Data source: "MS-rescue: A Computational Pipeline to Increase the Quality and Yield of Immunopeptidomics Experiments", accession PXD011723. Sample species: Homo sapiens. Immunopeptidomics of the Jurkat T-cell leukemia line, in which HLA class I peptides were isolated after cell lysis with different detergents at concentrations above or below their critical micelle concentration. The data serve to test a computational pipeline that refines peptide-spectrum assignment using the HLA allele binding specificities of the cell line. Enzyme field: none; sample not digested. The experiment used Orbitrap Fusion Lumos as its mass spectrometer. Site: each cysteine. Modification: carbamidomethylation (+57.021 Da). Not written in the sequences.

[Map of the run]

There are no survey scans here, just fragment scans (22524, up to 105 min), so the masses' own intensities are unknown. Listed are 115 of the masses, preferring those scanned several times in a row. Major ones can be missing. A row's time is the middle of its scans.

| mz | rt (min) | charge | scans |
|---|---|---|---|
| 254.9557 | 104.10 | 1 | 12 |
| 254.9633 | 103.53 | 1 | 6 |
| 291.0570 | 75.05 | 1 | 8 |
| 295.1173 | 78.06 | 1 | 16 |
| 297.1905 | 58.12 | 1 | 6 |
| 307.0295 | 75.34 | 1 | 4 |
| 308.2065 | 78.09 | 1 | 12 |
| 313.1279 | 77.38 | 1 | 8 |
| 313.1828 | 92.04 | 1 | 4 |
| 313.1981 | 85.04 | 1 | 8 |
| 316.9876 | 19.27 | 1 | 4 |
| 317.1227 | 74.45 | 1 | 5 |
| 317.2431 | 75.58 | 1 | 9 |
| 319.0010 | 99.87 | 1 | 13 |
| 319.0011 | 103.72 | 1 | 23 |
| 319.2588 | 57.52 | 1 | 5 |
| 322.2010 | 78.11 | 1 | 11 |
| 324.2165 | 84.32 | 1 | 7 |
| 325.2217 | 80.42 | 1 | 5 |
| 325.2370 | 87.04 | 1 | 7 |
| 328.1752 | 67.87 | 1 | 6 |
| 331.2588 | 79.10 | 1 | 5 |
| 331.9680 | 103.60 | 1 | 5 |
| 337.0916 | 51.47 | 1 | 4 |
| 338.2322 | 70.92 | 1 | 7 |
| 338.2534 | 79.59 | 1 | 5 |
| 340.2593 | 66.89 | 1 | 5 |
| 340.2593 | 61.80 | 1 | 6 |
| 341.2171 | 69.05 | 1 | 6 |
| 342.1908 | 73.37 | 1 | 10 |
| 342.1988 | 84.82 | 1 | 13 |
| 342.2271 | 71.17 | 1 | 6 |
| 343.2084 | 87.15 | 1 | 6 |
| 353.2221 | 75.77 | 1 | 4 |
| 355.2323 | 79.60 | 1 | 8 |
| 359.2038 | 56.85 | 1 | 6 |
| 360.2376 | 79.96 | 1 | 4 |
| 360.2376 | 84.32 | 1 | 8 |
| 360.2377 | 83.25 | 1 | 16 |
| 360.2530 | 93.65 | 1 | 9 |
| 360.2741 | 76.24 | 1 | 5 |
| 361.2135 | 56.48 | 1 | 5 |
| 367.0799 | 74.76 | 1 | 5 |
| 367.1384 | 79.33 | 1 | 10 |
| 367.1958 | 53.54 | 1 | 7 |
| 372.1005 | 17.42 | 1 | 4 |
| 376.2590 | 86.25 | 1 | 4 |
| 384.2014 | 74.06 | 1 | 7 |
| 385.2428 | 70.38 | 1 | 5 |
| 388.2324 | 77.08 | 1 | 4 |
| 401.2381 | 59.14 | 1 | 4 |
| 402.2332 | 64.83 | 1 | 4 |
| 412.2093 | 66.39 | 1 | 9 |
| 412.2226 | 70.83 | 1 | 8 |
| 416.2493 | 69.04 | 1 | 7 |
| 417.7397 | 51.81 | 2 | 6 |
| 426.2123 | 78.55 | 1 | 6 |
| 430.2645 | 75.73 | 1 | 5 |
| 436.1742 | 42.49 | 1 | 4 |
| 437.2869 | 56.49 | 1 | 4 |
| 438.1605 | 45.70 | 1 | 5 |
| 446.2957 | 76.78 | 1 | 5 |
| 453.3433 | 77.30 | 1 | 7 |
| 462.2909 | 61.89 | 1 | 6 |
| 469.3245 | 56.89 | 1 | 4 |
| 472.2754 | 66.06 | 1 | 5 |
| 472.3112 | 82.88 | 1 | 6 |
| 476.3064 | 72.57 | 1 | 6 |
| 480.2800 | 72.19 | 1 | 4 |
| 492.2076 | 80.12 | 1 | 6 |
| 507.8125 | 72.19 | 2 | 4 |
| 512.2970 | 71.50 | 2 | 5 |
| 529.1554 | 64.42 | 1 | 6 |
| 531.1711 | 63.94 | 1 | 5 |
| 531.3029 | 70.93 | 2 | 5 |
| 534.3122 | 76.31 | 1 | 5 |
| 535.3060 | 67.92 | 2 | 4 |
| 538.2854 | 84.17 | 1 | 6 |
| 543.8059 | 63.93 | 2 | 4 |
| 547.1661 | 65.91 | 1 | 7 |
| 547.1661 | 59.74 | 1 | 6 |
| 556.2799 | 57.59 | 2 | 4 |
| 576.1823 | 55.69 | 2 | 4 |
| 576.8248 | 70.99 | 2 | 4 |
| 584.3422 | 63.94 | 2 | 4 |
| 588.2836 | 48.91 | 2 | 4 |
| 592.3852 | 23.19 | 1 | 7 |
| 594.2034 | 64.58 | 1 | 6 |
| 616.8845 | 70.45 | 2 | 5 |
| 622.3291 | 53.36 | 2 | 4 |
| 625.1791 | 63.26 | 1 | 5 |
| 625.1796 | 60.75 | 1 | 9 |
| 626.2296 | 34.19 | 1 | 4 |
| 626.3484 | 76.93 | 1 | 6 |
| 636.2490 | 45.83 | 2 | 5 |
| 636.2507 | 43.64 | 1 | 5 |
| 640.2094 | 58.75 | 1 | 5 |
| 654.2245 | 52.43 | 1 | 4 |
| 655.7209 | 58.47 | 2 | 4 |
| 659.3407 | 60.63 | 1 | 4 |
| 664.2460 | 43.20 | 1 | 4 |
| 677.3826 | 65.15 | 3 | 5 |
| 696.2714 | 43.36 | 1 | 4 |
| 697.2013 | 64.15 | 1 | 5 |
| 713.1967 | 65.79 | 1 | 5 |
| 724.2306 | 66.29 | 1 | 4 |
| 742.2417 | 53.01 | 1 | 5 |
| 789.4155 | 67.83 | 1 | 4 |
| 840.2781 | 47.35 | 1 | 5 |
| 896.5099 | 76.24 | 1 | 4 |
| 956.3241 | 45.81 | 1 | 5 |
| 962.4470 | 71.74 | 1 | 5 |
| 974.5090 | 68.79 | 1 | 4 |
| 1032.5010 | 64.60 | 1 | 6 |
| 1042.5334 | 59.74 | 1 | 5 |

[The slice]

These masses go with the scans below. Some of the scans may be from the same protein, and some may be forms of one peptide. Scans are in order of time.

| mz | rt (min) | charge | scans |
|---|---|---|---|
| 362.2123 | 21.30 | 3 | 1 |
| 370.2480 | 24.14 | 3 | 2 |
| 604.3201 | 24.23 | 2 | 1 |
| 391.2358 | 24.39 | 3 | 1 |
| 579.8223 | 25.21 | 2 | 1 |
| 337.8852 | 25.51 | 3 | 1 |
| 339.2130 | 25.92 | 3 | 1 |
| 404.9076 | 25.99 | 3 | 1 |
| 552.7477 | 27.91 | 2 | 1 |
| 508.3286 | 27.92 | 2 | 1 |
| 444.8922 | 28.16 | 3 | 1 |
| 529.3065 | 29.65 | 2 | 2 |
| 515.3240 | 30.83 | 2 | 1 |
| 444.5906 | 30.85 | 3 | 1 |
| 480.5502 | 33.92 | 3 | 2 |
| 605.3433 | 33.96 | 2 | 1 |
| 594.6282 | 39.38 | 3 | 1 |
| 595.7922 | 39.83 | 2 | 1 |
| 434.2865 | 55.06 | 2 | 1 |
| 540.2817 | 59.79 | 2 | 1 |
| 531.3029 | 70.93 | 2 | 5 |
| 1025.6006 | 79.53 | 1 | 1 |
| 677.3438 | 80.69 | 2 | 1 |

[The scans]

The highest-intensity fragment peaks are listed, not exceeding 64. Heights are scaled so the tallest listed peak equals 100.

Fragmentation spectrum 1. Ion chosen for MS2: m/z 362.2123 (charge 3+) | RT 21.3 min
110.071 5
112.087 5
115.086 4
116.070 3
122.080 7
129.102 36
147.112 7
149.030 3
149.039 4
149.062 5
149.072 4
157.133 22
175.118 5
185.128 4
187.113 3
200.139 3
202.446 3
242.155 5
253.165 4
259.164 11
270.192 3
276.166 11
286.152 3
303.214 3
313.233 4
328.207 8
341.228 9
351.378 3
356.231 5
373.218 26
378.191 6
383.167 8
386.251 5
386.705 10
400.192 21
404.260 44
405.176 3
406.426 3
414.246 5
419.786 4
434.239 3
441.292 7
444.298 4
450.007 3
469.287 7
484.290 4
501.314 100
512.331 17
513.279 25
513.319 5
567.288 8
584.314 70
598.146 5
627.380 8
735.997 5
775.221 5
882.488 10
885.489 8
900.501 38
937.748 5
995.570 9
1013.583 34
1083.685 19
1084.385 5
Peak labels:
- imm(R-17), 112.087
- y(1)-18, 129.102
- y(1), 147.112
- a(2), 157.133
- b(2), 185.128
- y(4)-18^2+, 242.155
- internal IR, 270.192
- y(2), 303.214
- a(3), 313.233
- b(3), 341.228
- y(3)-18, 386.251
- internal RQD, 400.192
- y(3), 404.260
- a(4), 441.292
- b(4), 469.287
- y(4)-17, 484.290
- y(4), 501.314
- internal IRQD, 513.279
- b(5)-17, 567.288
- b(5), 584.314
- y(7)-18, 882.488
- y(7), 900.501
- y(8)-18, 995.570
- y(8), 1013.583
Hits:
- AIRQDPTRK (0.99)

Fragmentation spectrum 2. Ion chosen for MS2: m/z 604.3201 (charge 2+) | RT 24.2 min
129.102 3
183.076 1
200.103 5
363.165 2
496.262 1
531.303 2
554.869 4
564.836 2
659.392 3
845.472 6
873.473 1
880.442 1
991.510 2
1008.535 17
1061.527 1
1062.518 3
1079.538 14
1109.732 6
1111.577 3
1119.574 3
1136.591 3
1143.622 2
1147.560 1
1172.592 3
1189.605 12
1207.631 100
Peak labels:
- y(1)-18, 129.102
- b(2)-17, 183.076
- b(2), 200.103
- b(3), 363.165
- y(7)-17^2+, 496.262
- y(4), 531.303
- y(5), 659.392
- y(6), 845.472
- y(7)-17, 991.510
- y(7), 1008.535
- b(8), 1061.527
- y(8)-17, 1119.574
- y(8), 1136.591
- p, 1207.631
Hits:
- AQYWKRNNK (0.99)

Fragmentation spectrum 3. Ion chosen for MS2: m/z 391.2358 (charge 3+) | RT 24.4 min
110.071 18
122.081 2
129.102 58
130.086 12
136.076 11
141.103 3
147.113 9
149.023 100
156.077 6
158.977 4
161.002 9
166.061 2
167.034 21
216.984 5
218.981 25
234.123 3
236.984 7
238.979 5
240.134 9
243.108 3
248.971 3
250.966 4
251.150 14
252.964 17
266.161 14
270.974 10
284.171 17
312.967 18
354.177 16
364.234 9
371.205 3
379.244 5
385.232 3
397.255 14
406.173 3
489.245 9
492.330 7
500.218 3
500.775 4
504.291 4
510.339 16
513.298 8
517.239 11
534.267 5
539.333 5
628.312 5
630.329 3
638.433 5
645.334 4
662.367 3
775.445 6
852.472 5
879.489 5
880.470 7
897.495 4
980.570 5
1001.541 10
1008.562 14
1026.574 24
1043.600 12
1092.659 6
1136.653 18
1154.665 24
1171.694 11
Peak labels:
- imm(H), 110.071
- y(1)-18, 129.102
- y(1)-17, 130.086
- imm(Y), 136.076
- y(1), 147.113
- b(2)-17, 240.134
- y(2)-18, 266.161
- y(2), 284.171
- b(3)-17, 354.177
- internal ILH, 364.234
- b(3), 371.205
- y(3)-18, 379.244
- p-18^3+, 385.232
- y(3), 397.255
- internal QNY, 406.173
- y(4)-18, 492.330
- b(8)-18^2+, 504.291
- y(4), 510.339
- b(8)^2+, 513.298
- b(4)-17, 517.239
- b(4), 534.267
- y(5), 638.433
- b(5)-17, 645.334
- b(5), 662.367
- b(6), 775.445
- b(8)-17, 1008.562
- y(8)-17, 1026.574
- y(8), 1043.600
- p, 1171.694
Hits:
- KQNYKILHK (0.99)

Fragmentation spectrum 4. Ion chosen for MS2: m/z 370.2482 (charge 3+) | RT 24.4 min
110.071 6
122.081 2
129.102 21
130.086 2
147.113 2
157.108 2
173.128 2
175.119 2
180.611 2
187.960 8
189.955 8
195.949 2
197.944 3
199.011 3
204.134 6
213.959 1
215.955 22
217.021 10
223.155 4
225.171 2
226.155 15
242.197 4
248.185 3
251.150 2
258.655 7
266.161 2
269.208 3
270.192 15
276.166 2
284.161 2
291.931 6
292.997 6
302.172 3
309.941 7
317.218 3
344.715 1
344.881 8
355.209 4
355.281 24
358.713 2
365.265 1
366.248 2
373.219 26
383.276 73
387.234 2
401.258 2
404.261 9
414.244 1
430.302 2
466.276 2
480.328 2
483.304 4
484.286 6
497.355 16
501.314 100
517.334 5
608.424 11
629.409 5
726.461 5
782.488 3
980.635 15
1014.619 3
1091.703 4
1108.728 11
Peak labels:
- y(1)-18, 129.102
- y(1)-17, 130.086
- y(1), 147.113
- internal PK, 226.155
- a(2), 242.197
- b(2), 270.192
- internal PTR, 355.209
- a(3), 355.281
- b(3)-18, 365.265
- b(3)-17, 366.248
- b(3), 383.276
- y(3)-17, 387.234
- y(3), 404.261
- b(4), 480.328
- y(4)-18, 483.304
- y(4)-17, 484.286
- y(4), 501.314
- b(5), 608.424
- y(5), 629.409
- y(6), 726.461
- p, 1108.728
Hits:
- RILPKPTRK (0.99)

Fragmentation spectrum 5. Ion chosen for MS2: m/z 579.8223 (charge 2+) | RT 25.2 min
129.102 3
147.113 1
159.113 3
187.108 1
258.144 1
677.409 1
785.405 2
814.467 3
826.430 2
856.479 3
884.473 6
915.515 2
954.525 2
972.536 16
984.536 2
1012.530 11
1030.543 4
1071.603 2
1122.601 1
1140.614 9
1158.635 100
Peak labels:
- y(1)-18, 129.102
- y(1), 147.113
- a(2), 159.113
- b(2), 187.108
- y(2)-17, 258.144
- y(5), 677.409
- b(7), 785.405
- y(6), 814.467
- a(8), 856.479
- b(8), 884.473
- y(7), 915.515
- y(8)-18, 954.525
- y(8), 972.536
- a(9), 984.536
- b(9), 1012.530
- y(9), 1071.603
- p, 1158.635
Hits:
- SVGTHRFVQK (0.99)

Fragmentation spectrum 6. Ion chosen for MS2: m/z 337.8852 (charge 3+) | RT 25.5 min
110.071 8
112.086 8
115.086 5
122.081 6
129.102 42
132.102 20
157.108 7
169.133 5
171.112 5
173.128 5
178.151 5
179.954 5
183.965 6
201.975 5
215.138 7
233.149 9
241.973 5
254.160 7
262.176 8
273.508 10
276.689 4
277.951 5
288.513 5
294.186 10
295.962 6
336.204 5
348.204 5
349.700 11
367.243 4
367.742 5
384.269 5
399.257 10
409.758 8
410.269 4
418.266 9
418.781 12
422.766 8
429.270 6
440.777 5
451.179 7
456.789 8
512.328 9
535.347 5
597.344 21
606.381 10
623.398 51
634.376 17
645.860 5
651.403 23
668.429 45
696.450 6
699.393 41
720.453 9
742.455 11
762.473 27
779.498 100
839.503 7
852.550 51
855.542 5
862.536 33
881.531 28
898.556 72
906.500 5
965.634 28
Peak labels:
- imm(R-17), 112.086
- y(1), 132.102
- y(2)-18, 215.138
- y(2), 233.149
- b(2), 254.160
- b(4)^2+, 262.176
- b(3), 367.243
- b(8)^2+, 440.777
- internal PLRGAK, 623.398
- b(6)-17, 634.376
- b(6), 651.403
- b(7)-17, 762.473
- b(7), 779.498
- y(8), 855.542
- b(8)-18, 862.536
Hits:
- RPLRGAKTL (0.99)

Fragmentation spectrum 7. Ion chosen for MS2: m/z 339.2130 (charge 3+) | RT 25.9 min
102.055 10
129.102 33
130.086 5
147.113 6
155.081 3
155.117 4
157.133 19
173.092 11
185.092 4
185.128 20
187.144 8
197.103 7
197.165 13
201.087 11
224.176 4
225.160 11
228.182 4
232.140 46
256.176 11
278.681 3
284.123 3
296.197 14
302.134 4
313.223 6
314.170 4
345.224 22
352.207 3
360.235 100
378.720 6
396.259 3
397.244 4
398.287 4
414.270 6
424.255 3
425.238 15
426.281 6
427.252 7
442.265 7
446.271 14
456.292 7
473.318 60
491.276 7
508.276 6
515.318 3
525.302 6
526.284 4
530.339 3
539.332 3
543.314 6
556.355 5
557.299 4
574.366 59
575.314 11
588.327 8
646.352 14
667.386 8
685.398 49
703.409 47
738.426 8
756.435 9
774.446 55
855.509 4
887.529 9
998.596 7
Peak labels:
- imm(E), 102.055
- y(1)-18, 129.102
- y(1)-17, 130.086
- y(1), 147.113
- internal LA-28, 157.133
- internal AE-28, 173.092
- internal LA, 185.128
- internal AE, 201.087
- b(2)-18, 224.176
- b(2)-17, 225.160
- y(5)-18^2+, 278.681
- internal AET-18, 284.123
- b(3)-17, 296.197
- internal AET, 302.134
- b(3), 313.223
- internal LAE, 314.170
- y(6)^2+, 352.207
- y(3), 360.235
- y(7)-18^2+, 378.720
- a(4), 414.270
- b(4)-18, 424.255
- b(4)-17, 425.238
- b(4), 442.265
- y(4)-17, 456.292
- y(4), 473.318
- a(5), 515.318
- b(5)-18, 525.302
- b(5)-17, 526.284
- b(5), 543.314
- y(5)-18, 556.355
- y(5), 574.366
- y(6)-18, 685.398
- y(6), 703.409
- y(7)-18, 756.435
- y(7), 774.446
- y(8), 887.529
Hits:
- KLAETLGRK (0.99)

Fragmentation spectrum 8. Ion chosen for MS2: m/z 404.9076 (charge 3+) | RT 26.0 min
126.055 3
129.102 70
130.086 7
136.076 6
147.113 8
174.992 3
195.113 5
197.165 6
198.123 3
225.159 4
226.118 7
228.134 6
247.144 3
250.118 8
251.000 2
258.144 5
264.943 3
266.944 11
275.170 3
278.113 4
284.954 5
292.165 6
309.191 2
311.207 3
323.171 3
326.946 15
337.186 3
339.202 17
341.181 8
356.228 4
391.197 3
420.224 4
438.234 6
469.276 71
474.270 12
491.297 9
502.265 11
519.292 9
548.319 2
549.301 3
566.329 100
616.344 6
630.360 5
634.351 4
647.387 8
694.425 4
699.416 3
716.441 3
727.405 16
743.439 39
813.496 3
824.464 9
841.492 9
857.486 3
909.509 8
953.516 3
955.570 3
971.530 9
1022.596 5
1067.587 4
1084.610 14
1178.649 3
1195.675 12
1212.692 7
Peak labels:
- y(1)-18, 129.102
- y(1)-17, 130.086
- imm(Y), 136.076
- y(1), 147.113
- internal PP, 195.113
- internal PQ-28, 198.123
- b(2)-17, 225.159
- internal PQ, 226.118
- internal LN, 228.134
- internal NY-28, 250.118
- y(2)-17, 258.144
- y(2), 275.170
- internal NY, 278.113
- internal YK, 292.165
- internal PPQ, 323.171
- b(3)-17, 339.202
- b(3), 356.228
- internal LNY, 391.197
- internal PPPQ, 420.224
- y(4), 469.276
- a(4), 491.297
- b(4)-17, 502.265
- b(4), 519.292
- y(5)-17, 549.301
- y(5), 566.329
- b(5)-17, 630.360
- b(5), 647.387
- y(6), 694.425
- a(7), 813.496
- b(7)-17, 824.464
- b(7), 841.492
- y(7), 857.486
- y(8), 971.530
- y(9)-17, 1067.587
- y(9), 1084.610
Hits:
- KLNYKPPPQK (0.99)

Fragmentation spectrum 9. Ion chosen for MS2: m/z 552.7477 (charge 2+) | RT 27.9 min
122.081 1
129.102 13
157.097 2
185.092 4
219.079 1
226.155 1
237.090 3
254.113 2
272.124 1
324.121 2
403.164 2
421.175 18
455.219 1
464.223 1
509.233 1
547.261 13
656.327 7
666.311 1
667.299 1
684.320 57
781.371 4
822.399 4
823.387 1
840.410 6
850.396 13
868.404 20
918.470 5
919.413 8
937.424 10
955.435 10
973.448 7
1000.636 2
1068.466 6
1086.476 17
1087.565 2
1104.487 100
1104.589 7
Peak labels:
- internal PS-28, 157.097
- internal PS, 185.092
- y(2)-18, 219.079
- y(2), 237.090
- internal PSS-18, 254.113
- internal PSS, 272.124
- y(3), 324.121
- y(4)-18, 403.164
- y(4), 421.175
- b(4), 547.261
- a(5), 656.327
- b(5)-18, 666.311
- b(5)-17, 667.299
- b(5), 684.320
- b(6), 781.371
- a(7), 840.410
- b(7)-18, 850.396
- b(7), 868.404
- b(8)-18, 937.424
- b(8), 955.435
- p, 1104.487
Hits:
- FRQDHPSSM (0.99)

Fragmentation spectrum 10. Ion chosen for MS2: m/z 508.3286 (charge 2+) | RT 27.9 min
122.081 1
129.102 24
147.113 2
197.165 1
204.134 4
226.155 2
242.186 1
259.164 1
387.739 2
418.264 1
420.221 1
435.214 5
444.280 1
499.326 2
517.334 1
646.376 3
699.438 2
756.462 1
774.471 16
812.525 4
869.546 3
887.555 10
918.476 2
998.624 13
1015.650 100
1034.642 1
Peak labels:
- y(1)-18, 129.102
- y(1), 147.113
- y(2), 204.134
- b(2), 242.186
- y(7)^2+, 387.739
- y(4), 418.264
- y(8)^2+, 444.280
- b(4), 499.326
- y(5), 517.334
- y(6), 646.376
- b(6), 699.438
- y(7)-18, 756.462
- y(7), 774.471
- b(7), 812.525
- b(8), 869.546
- y(8), 887.555
- p, 1015.650
Hits:
- KIKEVTLGK (0.99)

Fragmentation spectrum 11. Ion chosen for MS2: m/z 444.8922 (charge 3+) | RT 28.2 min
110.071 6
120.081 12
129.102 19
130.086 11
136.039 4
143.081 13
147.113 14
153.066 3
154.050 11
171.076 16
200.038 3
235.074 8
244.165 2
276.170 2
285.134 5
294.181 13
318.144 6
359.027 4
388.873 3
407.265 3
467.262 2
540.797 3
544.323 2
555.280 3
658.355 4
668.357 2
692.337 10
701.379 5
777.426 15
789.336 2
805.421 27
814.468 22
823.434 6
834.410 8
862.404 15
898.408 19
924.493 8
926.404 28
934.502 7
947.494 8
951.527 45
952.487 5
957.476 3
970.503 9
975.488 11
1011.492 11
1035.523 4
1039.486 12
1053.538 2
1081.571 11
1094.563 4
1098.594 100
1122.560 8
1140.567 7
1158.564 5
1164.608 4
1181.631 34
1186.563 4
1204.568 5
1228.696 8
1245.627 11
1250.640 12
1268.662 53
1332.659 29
Peak labels:
- imm(H), 110.071
- imm(F), 120.081
- y(1)-18, 129.102
- y(1)-17, 130.086
- y(1), 147.113
- b(2)-64, 171.076
- b(2), 235.074
- y(2)-18, 276.170
- internal FH, 285.134
- y(2), 294.181
- b(3)-64, 318.144
- y(3), 407.265
- y(4), 544.323
- internal FHNR, 555.280
- y(6), 814.468
- b(7)-64, 862.404
- a(7), 898.408
- b(7), 926.404
- y(7)-17, 934.502
- y(7), 951.527
- b(8)-64, 975.488
- a(8), 1011.492
- b(8), 1039.486
- y(8)-17, 1081.571
- y(8), 1098.594
- b(9)-64, 1122.560
- a(9), 1158.564
- y(9)-64, 1181.631
- b(9), 1186.563
- y(9), 1245.627
- p, 1332.659
Hits:
- SM[+15.9949]FHNRHLFK (0.99)

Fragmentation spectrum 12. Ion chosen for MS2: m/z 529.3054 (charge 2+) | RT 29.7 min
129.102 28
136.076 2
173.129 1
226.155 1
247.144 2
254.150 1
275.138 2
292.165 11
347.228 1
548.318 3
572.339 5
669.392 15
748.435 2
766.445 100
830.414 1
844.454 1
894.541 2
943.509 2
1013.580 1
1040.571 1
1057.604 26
Peak labels:
- imm(Y), 136.076
- internal KP, 226.155
- b(2)-17, 275.138
- b(2), 292.165
- y(3), 347.228
- internal PPPQK, 548.318
- y(5), 572.339
- y(6), 669.392
- y(7)-18, 748.435
- y(7), 766.445
- y(8), 894.541
- p, 1057.604
Hits:
- YKPPPQKSL (0.99)

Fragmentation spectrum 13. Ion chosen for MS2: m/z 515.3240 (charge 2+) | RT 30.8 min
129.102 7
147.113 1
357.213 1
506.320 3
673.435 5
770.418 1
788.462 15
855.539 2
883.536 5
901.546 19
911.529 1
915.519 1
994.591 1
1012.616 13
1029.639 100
Peak labels:
- y(1)-18, 129.102
- y(1), 147.113
- b(3), 357.213
- p-18^2+, 506.320
- y(6), 673.435
- y(7), 788.462
- a(8), 855.539
- b(8), 883.536
- y(8), 901.546
- p, 1029.639
Hits:
- KLDGSRLIK (0.95)

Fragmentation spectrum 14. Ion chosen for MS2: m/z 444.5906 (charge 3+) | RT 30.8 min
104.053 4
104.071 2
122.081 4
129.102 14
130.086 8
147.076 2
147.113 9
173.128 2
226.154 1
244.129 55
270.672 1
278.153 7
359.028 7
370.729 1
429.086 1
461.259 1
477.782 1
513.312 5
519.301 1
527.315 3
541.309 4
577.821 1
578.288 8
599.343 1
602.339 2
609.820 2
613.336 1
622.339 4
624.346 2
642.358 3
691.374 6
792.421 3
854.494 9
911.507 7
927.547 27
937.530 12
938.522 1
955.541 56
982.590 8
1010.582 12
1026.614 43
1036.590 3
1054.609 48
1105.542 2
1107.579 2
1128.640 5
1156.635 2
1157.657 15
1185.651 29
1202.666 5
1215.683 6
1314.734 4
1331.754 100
Peak labels:
- imm(M), 104.053
- y(1)-18, 129.102
- y(1)-17, 130.086
- y(1), 147.113
- b(4)^2+, 270.672
- y(2), 278.153
- b(6)^2+, 370.729
- b(9)-17^2+, 519.301
- y(7), 792.421
- b(7), 854.494
- a(8), 927.547
- b(8)-18, 937.530
- b(8)-17, 938.522
- b(8), 955.541
- a(9), 1026.614
- b(9)-18, 1036.590
- b(9), 1054.609
- a(10), 1157.657
- b(10), 1185.651
- p, 1331.754
Hits:
- RIRNISNTVMK (0.99)

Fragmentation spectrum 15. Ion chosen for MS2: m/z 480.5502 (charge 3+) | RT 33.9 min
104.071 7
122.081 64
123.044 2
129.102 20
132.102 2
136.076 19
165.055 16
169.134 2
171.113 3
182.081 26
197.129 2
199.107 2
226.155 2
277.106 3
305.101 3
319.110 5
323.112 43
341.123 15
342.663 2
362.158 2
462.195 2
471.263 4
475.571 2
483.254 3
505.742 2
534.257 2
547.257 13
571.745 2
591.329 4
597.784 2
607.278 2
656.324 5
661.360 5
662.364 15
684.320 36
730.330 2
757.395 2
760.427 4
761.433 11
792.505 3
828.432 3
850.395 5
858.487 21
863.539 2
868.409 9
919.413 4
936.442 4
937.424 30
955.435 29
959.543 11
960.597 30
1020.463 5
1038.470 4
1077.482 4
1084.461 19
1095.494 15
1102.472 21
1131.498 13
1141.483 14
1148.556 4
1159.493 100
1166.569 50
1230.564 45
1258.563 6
Against scan 9, the neutral mass is about 335.15 Da heavier. Shared peaks include scan 9's b(4), b(5), b(7) and b(8).
Peak labels:
- imm(Y), 136.076
- y(1), 182.081
- b(5)^2+, 342.663
- b(4), 547.257
- a(5), 656.324
- b(5), 684.320
- b(7)-18, 850.395
- b(7), 868.409
- b(8)-18, 937.424
- b(8), 955.435
- b(9)-64, 1038.470
- b(9)-18, 1084.461
- b(10)-64, 1095.494
- b(9), 1102.472
- a(10), 1131.498
- b(10)-18, 1141.483
- b(10), 1159.493
- a(11), 1230.564
- b(11), 1258.563
Hits:
- FRQDHPSSM[+15.9949]GVY (0.99)

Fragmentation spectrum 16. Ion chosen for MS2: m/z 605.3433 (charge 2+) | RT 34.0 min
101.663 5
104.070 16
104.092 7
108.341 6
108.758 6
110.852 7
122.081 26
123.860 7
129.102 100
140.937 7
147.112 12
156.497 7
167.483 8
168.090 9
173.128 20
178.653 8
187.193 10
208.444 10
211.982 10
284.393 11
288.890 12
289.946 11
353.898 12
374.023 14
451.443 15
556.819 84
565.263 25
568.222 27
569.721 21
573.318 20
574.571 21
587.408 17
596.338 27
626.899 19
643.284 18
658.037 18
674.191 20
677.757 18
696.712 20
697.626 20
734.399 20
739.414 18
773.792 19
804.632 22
Peak labels: none
Hits: unknown

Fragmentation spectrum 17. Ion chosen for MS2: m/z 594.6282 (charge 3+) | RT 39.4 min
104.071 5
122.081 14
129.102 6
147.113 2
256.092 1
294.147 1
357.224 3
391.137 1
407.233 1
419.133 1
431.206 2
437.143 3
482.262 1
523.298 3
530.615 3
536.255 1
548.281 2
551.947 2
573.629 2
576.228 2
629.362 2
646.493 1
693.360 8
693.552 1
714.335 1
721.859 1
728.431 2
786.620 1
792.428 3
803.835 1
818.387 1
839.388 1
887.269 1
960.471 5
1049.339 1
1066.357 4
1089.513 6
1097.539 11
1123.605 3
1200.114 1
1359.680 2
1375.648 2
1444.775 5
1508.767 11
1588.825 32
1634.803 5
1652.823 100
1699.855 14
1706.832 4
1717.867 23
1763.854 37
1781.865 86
Peak labels: none
Hits: no confident match

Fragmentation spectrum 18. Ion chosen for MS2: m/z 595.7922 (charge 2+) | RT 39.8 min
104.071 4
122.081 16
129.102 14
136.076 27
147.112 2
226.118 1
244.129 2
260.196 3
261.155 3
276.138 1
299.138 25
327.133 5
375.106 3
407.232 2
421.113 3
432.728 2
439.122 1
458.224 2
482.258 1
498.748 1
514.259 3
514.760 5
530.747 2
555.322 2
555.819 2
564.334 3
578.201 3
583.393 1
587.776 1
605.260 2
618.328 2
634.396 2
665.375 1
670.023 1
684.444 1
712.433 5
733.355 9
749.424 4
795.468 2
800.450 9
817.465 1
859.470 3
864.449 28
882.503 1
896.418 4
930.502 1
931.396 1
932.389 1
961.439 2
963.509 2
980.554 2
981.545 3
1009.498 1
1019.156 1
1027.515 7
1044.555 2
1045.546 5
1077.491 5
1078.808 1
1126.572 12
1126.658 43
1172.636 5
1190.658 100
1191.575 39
Peak labels:
- imm(Y), 136.076
- b(4), 458.224
- b(5), 605.260
- b(6), 733.355
- b(7), 896.418
- b(8), 1009.498
- y(8), 1077.491
Hits:
- LTQDM[+15.9949]KYLY (0.75)

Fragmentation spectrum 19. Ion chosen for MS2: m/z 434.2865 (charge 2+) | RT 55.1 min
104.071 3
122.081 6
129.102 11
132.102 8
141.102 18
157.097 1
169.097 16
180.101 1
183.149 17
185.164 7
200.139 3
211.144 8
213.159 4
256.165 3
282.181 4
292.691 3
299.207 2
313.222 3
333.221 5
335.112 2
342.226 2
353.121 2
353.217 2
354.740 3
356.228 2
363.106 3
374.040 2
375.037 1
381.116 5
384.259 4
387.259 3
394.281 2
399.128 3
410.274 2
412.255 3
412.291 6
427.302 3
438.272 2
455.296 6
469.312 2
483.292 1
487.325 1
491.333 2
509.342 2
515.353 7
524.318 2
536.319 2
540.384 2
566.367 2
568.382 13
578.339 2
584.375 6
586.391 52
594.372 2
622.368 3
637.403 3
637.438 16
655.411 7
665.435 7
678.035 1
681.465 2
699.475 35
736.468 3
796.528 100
Peak labels:
- internal VG-28, 129.102
- y(1), 132.102
- a(2), 141.102
- internal VG, 157.097
- b(2), 169.097
- internal PI-28, 183.149
- internal AK, 200.139
- internal PI, 211.144
- y(2)-18, 213.159
- internal VGV, 256.165
- b(3), 282.181
- internal AKV, 299.207
- internal IAK, 313.222
- b(4), 353.217
- internal AKVG, 356.228
- internal KVGV, 384.259
- y(4), 387.259
- internal PIAK, 410.274
- internal IAKV, 412.291
- internal PIAKV, 509.342
- y(5), 515.353
- internal PIAKVG, 566.367
- y(6), 586.391
- b(7), 637.403
- y(7), 699.475
- b(8), 736.468
- y(8), 796.528
Hits:
- APIAKVGVL (0.99)

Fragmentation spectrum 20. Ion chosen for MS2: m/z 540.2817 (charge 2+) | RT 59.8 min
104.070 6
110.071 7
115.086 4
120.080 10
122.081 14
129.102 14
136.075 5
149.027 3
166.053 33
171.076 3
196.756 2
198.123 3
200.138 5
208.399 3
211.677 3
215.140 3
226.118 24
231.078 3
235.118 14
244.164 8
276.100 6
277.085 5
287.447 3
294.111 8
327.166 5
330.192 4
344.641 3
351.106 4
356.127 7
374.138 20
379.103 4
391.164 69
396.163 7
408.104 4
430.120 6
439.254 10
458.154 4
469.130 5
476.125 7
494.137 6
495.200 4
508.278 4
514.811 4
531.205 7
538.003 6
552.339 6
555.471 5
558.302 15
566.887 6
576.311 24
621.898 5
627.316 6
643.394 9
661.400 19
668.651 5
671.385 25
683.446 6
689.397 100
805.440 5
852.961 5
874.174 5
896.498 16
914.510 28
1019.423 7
Peak labels:
- imm(H), 110.071
- y(1), 166.053
- internal PQ-28, 198.123
- internal PQ, 226.118
- b(2), 235.118
- y(2)-18, 276.100
- y(2)-17, 277.085
- y(2), 294.111
- y(3)-64, 327.166
- b(3)-18, 330.192
- y(3)-17, 374.138
- y(3), 391.164
- internal PILD, 439.254
- p-64^2+, 508.278
- internal PILDI, 552.339
- b(5)-18, 558.302
- b(5), 576.311
- a(6), 661.400
- b(6)-18, 671.385
- b(6), 689.397
- b(8)-18, 896.498
- b(8), 914.510
Hits:
- HPILDIPQM[+15.9949] (0.99)

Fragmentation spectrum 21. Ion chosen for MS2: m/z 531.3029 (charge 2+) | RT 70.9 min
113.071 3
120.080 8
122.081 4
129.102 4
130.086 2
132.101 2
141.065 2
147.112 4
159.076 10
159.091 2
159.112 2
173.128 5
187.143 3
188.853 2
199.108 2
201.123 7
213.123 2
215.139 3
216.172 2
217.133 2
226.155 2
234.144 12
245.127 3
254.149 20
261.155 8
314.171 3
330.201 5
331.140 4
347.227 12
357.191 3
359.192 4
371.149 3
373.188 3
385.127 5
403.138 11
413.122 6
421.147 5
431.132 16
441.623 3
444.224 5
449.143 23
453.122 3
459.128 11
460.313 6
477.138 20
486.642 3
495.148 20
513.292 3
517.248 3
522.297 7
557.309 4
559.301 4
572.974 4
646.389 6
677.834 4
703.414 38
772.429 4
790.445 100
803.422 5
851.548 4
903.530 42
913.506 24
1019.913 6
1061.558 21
Peak labels:
- y(1)-18, 129.102
- y(1)-17, 130.086
- b(2)-18, 141.065
- y(1), 147.112
- b(2), 159.076
- imm(W), 159.091
- internal LS-28, 173.128
- internal TL-28, 187.143
- internal LS, 201.123
- internal TL, 215.139
- y(2), 234.144
- b(3)-18, 254.149
- y(3)-17, 330.201
- internal SGW, 331.140
- y(3), 347.227
- internal GWI, 357.191
- b(4), 359.192
- internal LSGW, 444.224
- y(4), 460.313
- p-18^2+, 522.297
- y(5), 646.389
- y(6), 703.414
- y(7)-18, 772.429
- y(7), 790.445
- y(8), 903.530
Hits:
- GTLSGWILSK (0.99)

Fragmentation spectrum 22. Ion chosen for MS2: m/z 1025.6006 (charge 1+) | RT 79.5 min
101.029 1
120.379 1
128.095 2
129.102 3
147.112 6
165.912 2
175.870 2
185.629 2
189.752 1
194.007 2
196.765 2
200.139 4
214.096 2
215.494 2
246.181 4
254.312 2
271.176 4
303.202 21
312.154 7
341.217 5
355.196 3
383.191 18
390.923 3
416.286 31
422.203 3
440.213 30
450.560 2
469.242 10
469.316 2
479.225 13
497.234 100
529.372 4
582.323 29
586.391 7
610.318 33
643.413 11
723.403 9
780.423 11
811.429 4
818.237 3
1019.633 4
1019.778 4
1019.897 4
Peak labels:
- y(1)-18, 129.102
- y(1), 147.112
- y(2), 246.181
- y(3), 303.202
- b(3), 312.154
- internal GGII, 341.217
- a(4), 355.196
- b(4), 383.191
- y(4), 416.286
- b(5)-18, 422.203
- b(5), 440.213
- a(6), 469.242
- b(6)-18, 479.225
- b(6), 497.234
- y(5), 529.372
- a(7), 582.323
- y(6), 586.391
- b(7), 610.318
- y(7), 643.413
- b(8), 723.403
- b(9), 780.423
Hits:
- [-17.0265]-QSLAGGIIGVK (0.99)

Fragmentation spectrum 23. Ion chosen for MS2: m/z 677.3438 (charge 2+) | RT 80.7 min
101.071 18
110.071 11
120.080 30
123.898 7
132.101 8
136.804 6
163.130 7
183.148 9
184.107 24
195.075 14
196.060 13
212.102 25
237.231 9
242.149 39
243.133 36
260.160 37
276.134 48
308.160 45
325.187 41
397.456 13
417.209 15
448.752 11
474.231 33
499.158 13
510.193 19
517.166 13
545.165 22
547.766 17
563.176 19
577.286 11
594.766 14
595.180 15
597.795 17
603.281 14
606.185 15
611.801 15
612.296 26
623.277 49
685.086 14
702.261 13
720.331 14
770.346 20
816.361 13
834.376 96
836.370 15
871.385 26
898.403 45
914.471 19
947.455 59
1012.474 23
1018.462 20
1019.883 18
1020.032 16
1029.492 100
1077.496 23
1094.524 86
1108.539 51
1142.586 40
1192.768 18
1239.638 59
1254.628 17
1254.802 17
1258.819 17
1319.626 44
Peak labels:
- imm(Q), 101.071
- imm(H), 110.071
- imm(F), 120.080
- y(1), 132.101
- a(2), 184.107
- b(2)-17, 195.075
- b(2), 212.102
- y(2)-18, 242.149
- y(2)-17, 243.133
- y(2), 260.160
- internal FQ, 276.134
- b(3)-17, 308.160
- b(3), 325.187
- b(8)^2+, 474.231
- internal DEQH, 510.193
- b(9)^2+, 547.766
- b(10)-17^2+, 603.281
- b(10)^2+, 611.801
- internal PLDEQH, 720.331
- b(7)-18, 816.361
- b(7), 834.376
- y(7), 914.471
- b(8), 947.455
- y(8)-17, 1012.474
- y(8), 1029.492
- b(9)-17, 1077.496
- b(9), 1094.524
- y(9), 1142.586
- y(10), 1239.638
Hits:
- NPLDEQHIFQL (0.99)

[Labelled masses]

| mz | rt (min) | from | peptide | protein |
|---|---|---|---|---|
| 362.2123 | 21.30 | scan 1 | AIRQDPTRK | MAP4K4 |
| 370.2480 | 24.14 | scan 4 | RILPKPTRK | RPS7 |
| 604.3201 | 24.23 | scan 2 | AQYWKRNNK | GPN1 |
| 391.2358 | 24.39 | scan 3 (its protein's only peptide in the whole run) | KQNYKILHK | IFT172 (rests on one peptide) |
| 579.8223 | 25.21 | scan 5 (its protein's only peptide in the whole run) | SVGTHRFVQK | CERT1 (rests on one peptide) |
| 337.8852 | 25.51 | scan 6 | RPLRGAKTL | ATXN2L |
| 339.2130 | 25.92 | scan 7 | KLAETLGRK | LIMS1 |
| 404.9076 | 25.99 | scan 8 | KLNYKPPPQK | ARHGDIB |
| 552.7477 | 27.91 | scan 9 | FRQDHPSSM | EWSR1 |
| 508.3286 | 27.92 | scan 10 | KIKEVTLGK | CDC6 |
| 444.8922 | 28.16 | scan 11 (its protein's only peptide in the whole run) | SM[+15.9949]FHNRHLFK | PRMT1 (rests on one peptide) |
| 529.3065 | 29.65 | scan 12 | YKPPPQKSL | ARHGDIB |
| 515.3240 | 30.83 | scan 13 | KLDGSRLIK | RPS7 |
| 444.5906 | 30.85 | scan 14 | RIRNISNTVMK | HSPA14 |
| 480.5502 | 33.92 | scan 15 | FRQDHPSSM[+15.9949]GVY | EWSR1 |
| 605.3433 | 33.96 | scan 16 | unassigned | - |
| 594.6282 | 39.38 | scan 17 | unassigned | - |
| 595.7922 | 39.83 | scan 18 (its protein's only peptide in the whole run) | LTQDM[+15.9949]KYLY (uncertain) | LANCL1, if the peptide is right (rests on one peptide) |
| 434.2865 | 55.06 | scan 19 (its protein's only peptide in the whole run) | APIAKVGVL | LIMA1 (rests on one peptide) |
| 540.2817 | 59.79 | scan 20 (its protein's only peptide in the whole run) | HPILDIPQM[+15.9949] | RALGAPA1 (rests on one peptide) |
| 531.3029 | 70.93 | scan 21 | GTLSGWILSK | CANX |
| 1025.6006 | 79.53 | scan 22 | [-17.0265]-QSLAGGIIGVK | HNRNPK |
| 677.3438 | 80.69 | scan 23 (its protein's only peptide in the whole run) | NPLDEQHIFQL | ZWILCH (rests on one peptide) |

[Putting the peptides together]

- Scans 4 and 13: 2 peptides of Small ribosomal subunit protein eS7 (RPS7, P62081). These scans cover residues 99-107 and 147-155 of its 194 residues.
- Scans 8 and 12: 2 peptides of Rho GDP-dissociation inhibitor 2 (ARHGDIB, P52566). These scans cover residues 21-32 of its 201 residues.
- Scans 9 and 15: 2 peptides of RNA-binding protein EWS (EWSR1, Q01844). These scans cover residues 267-278 of its 656 residues.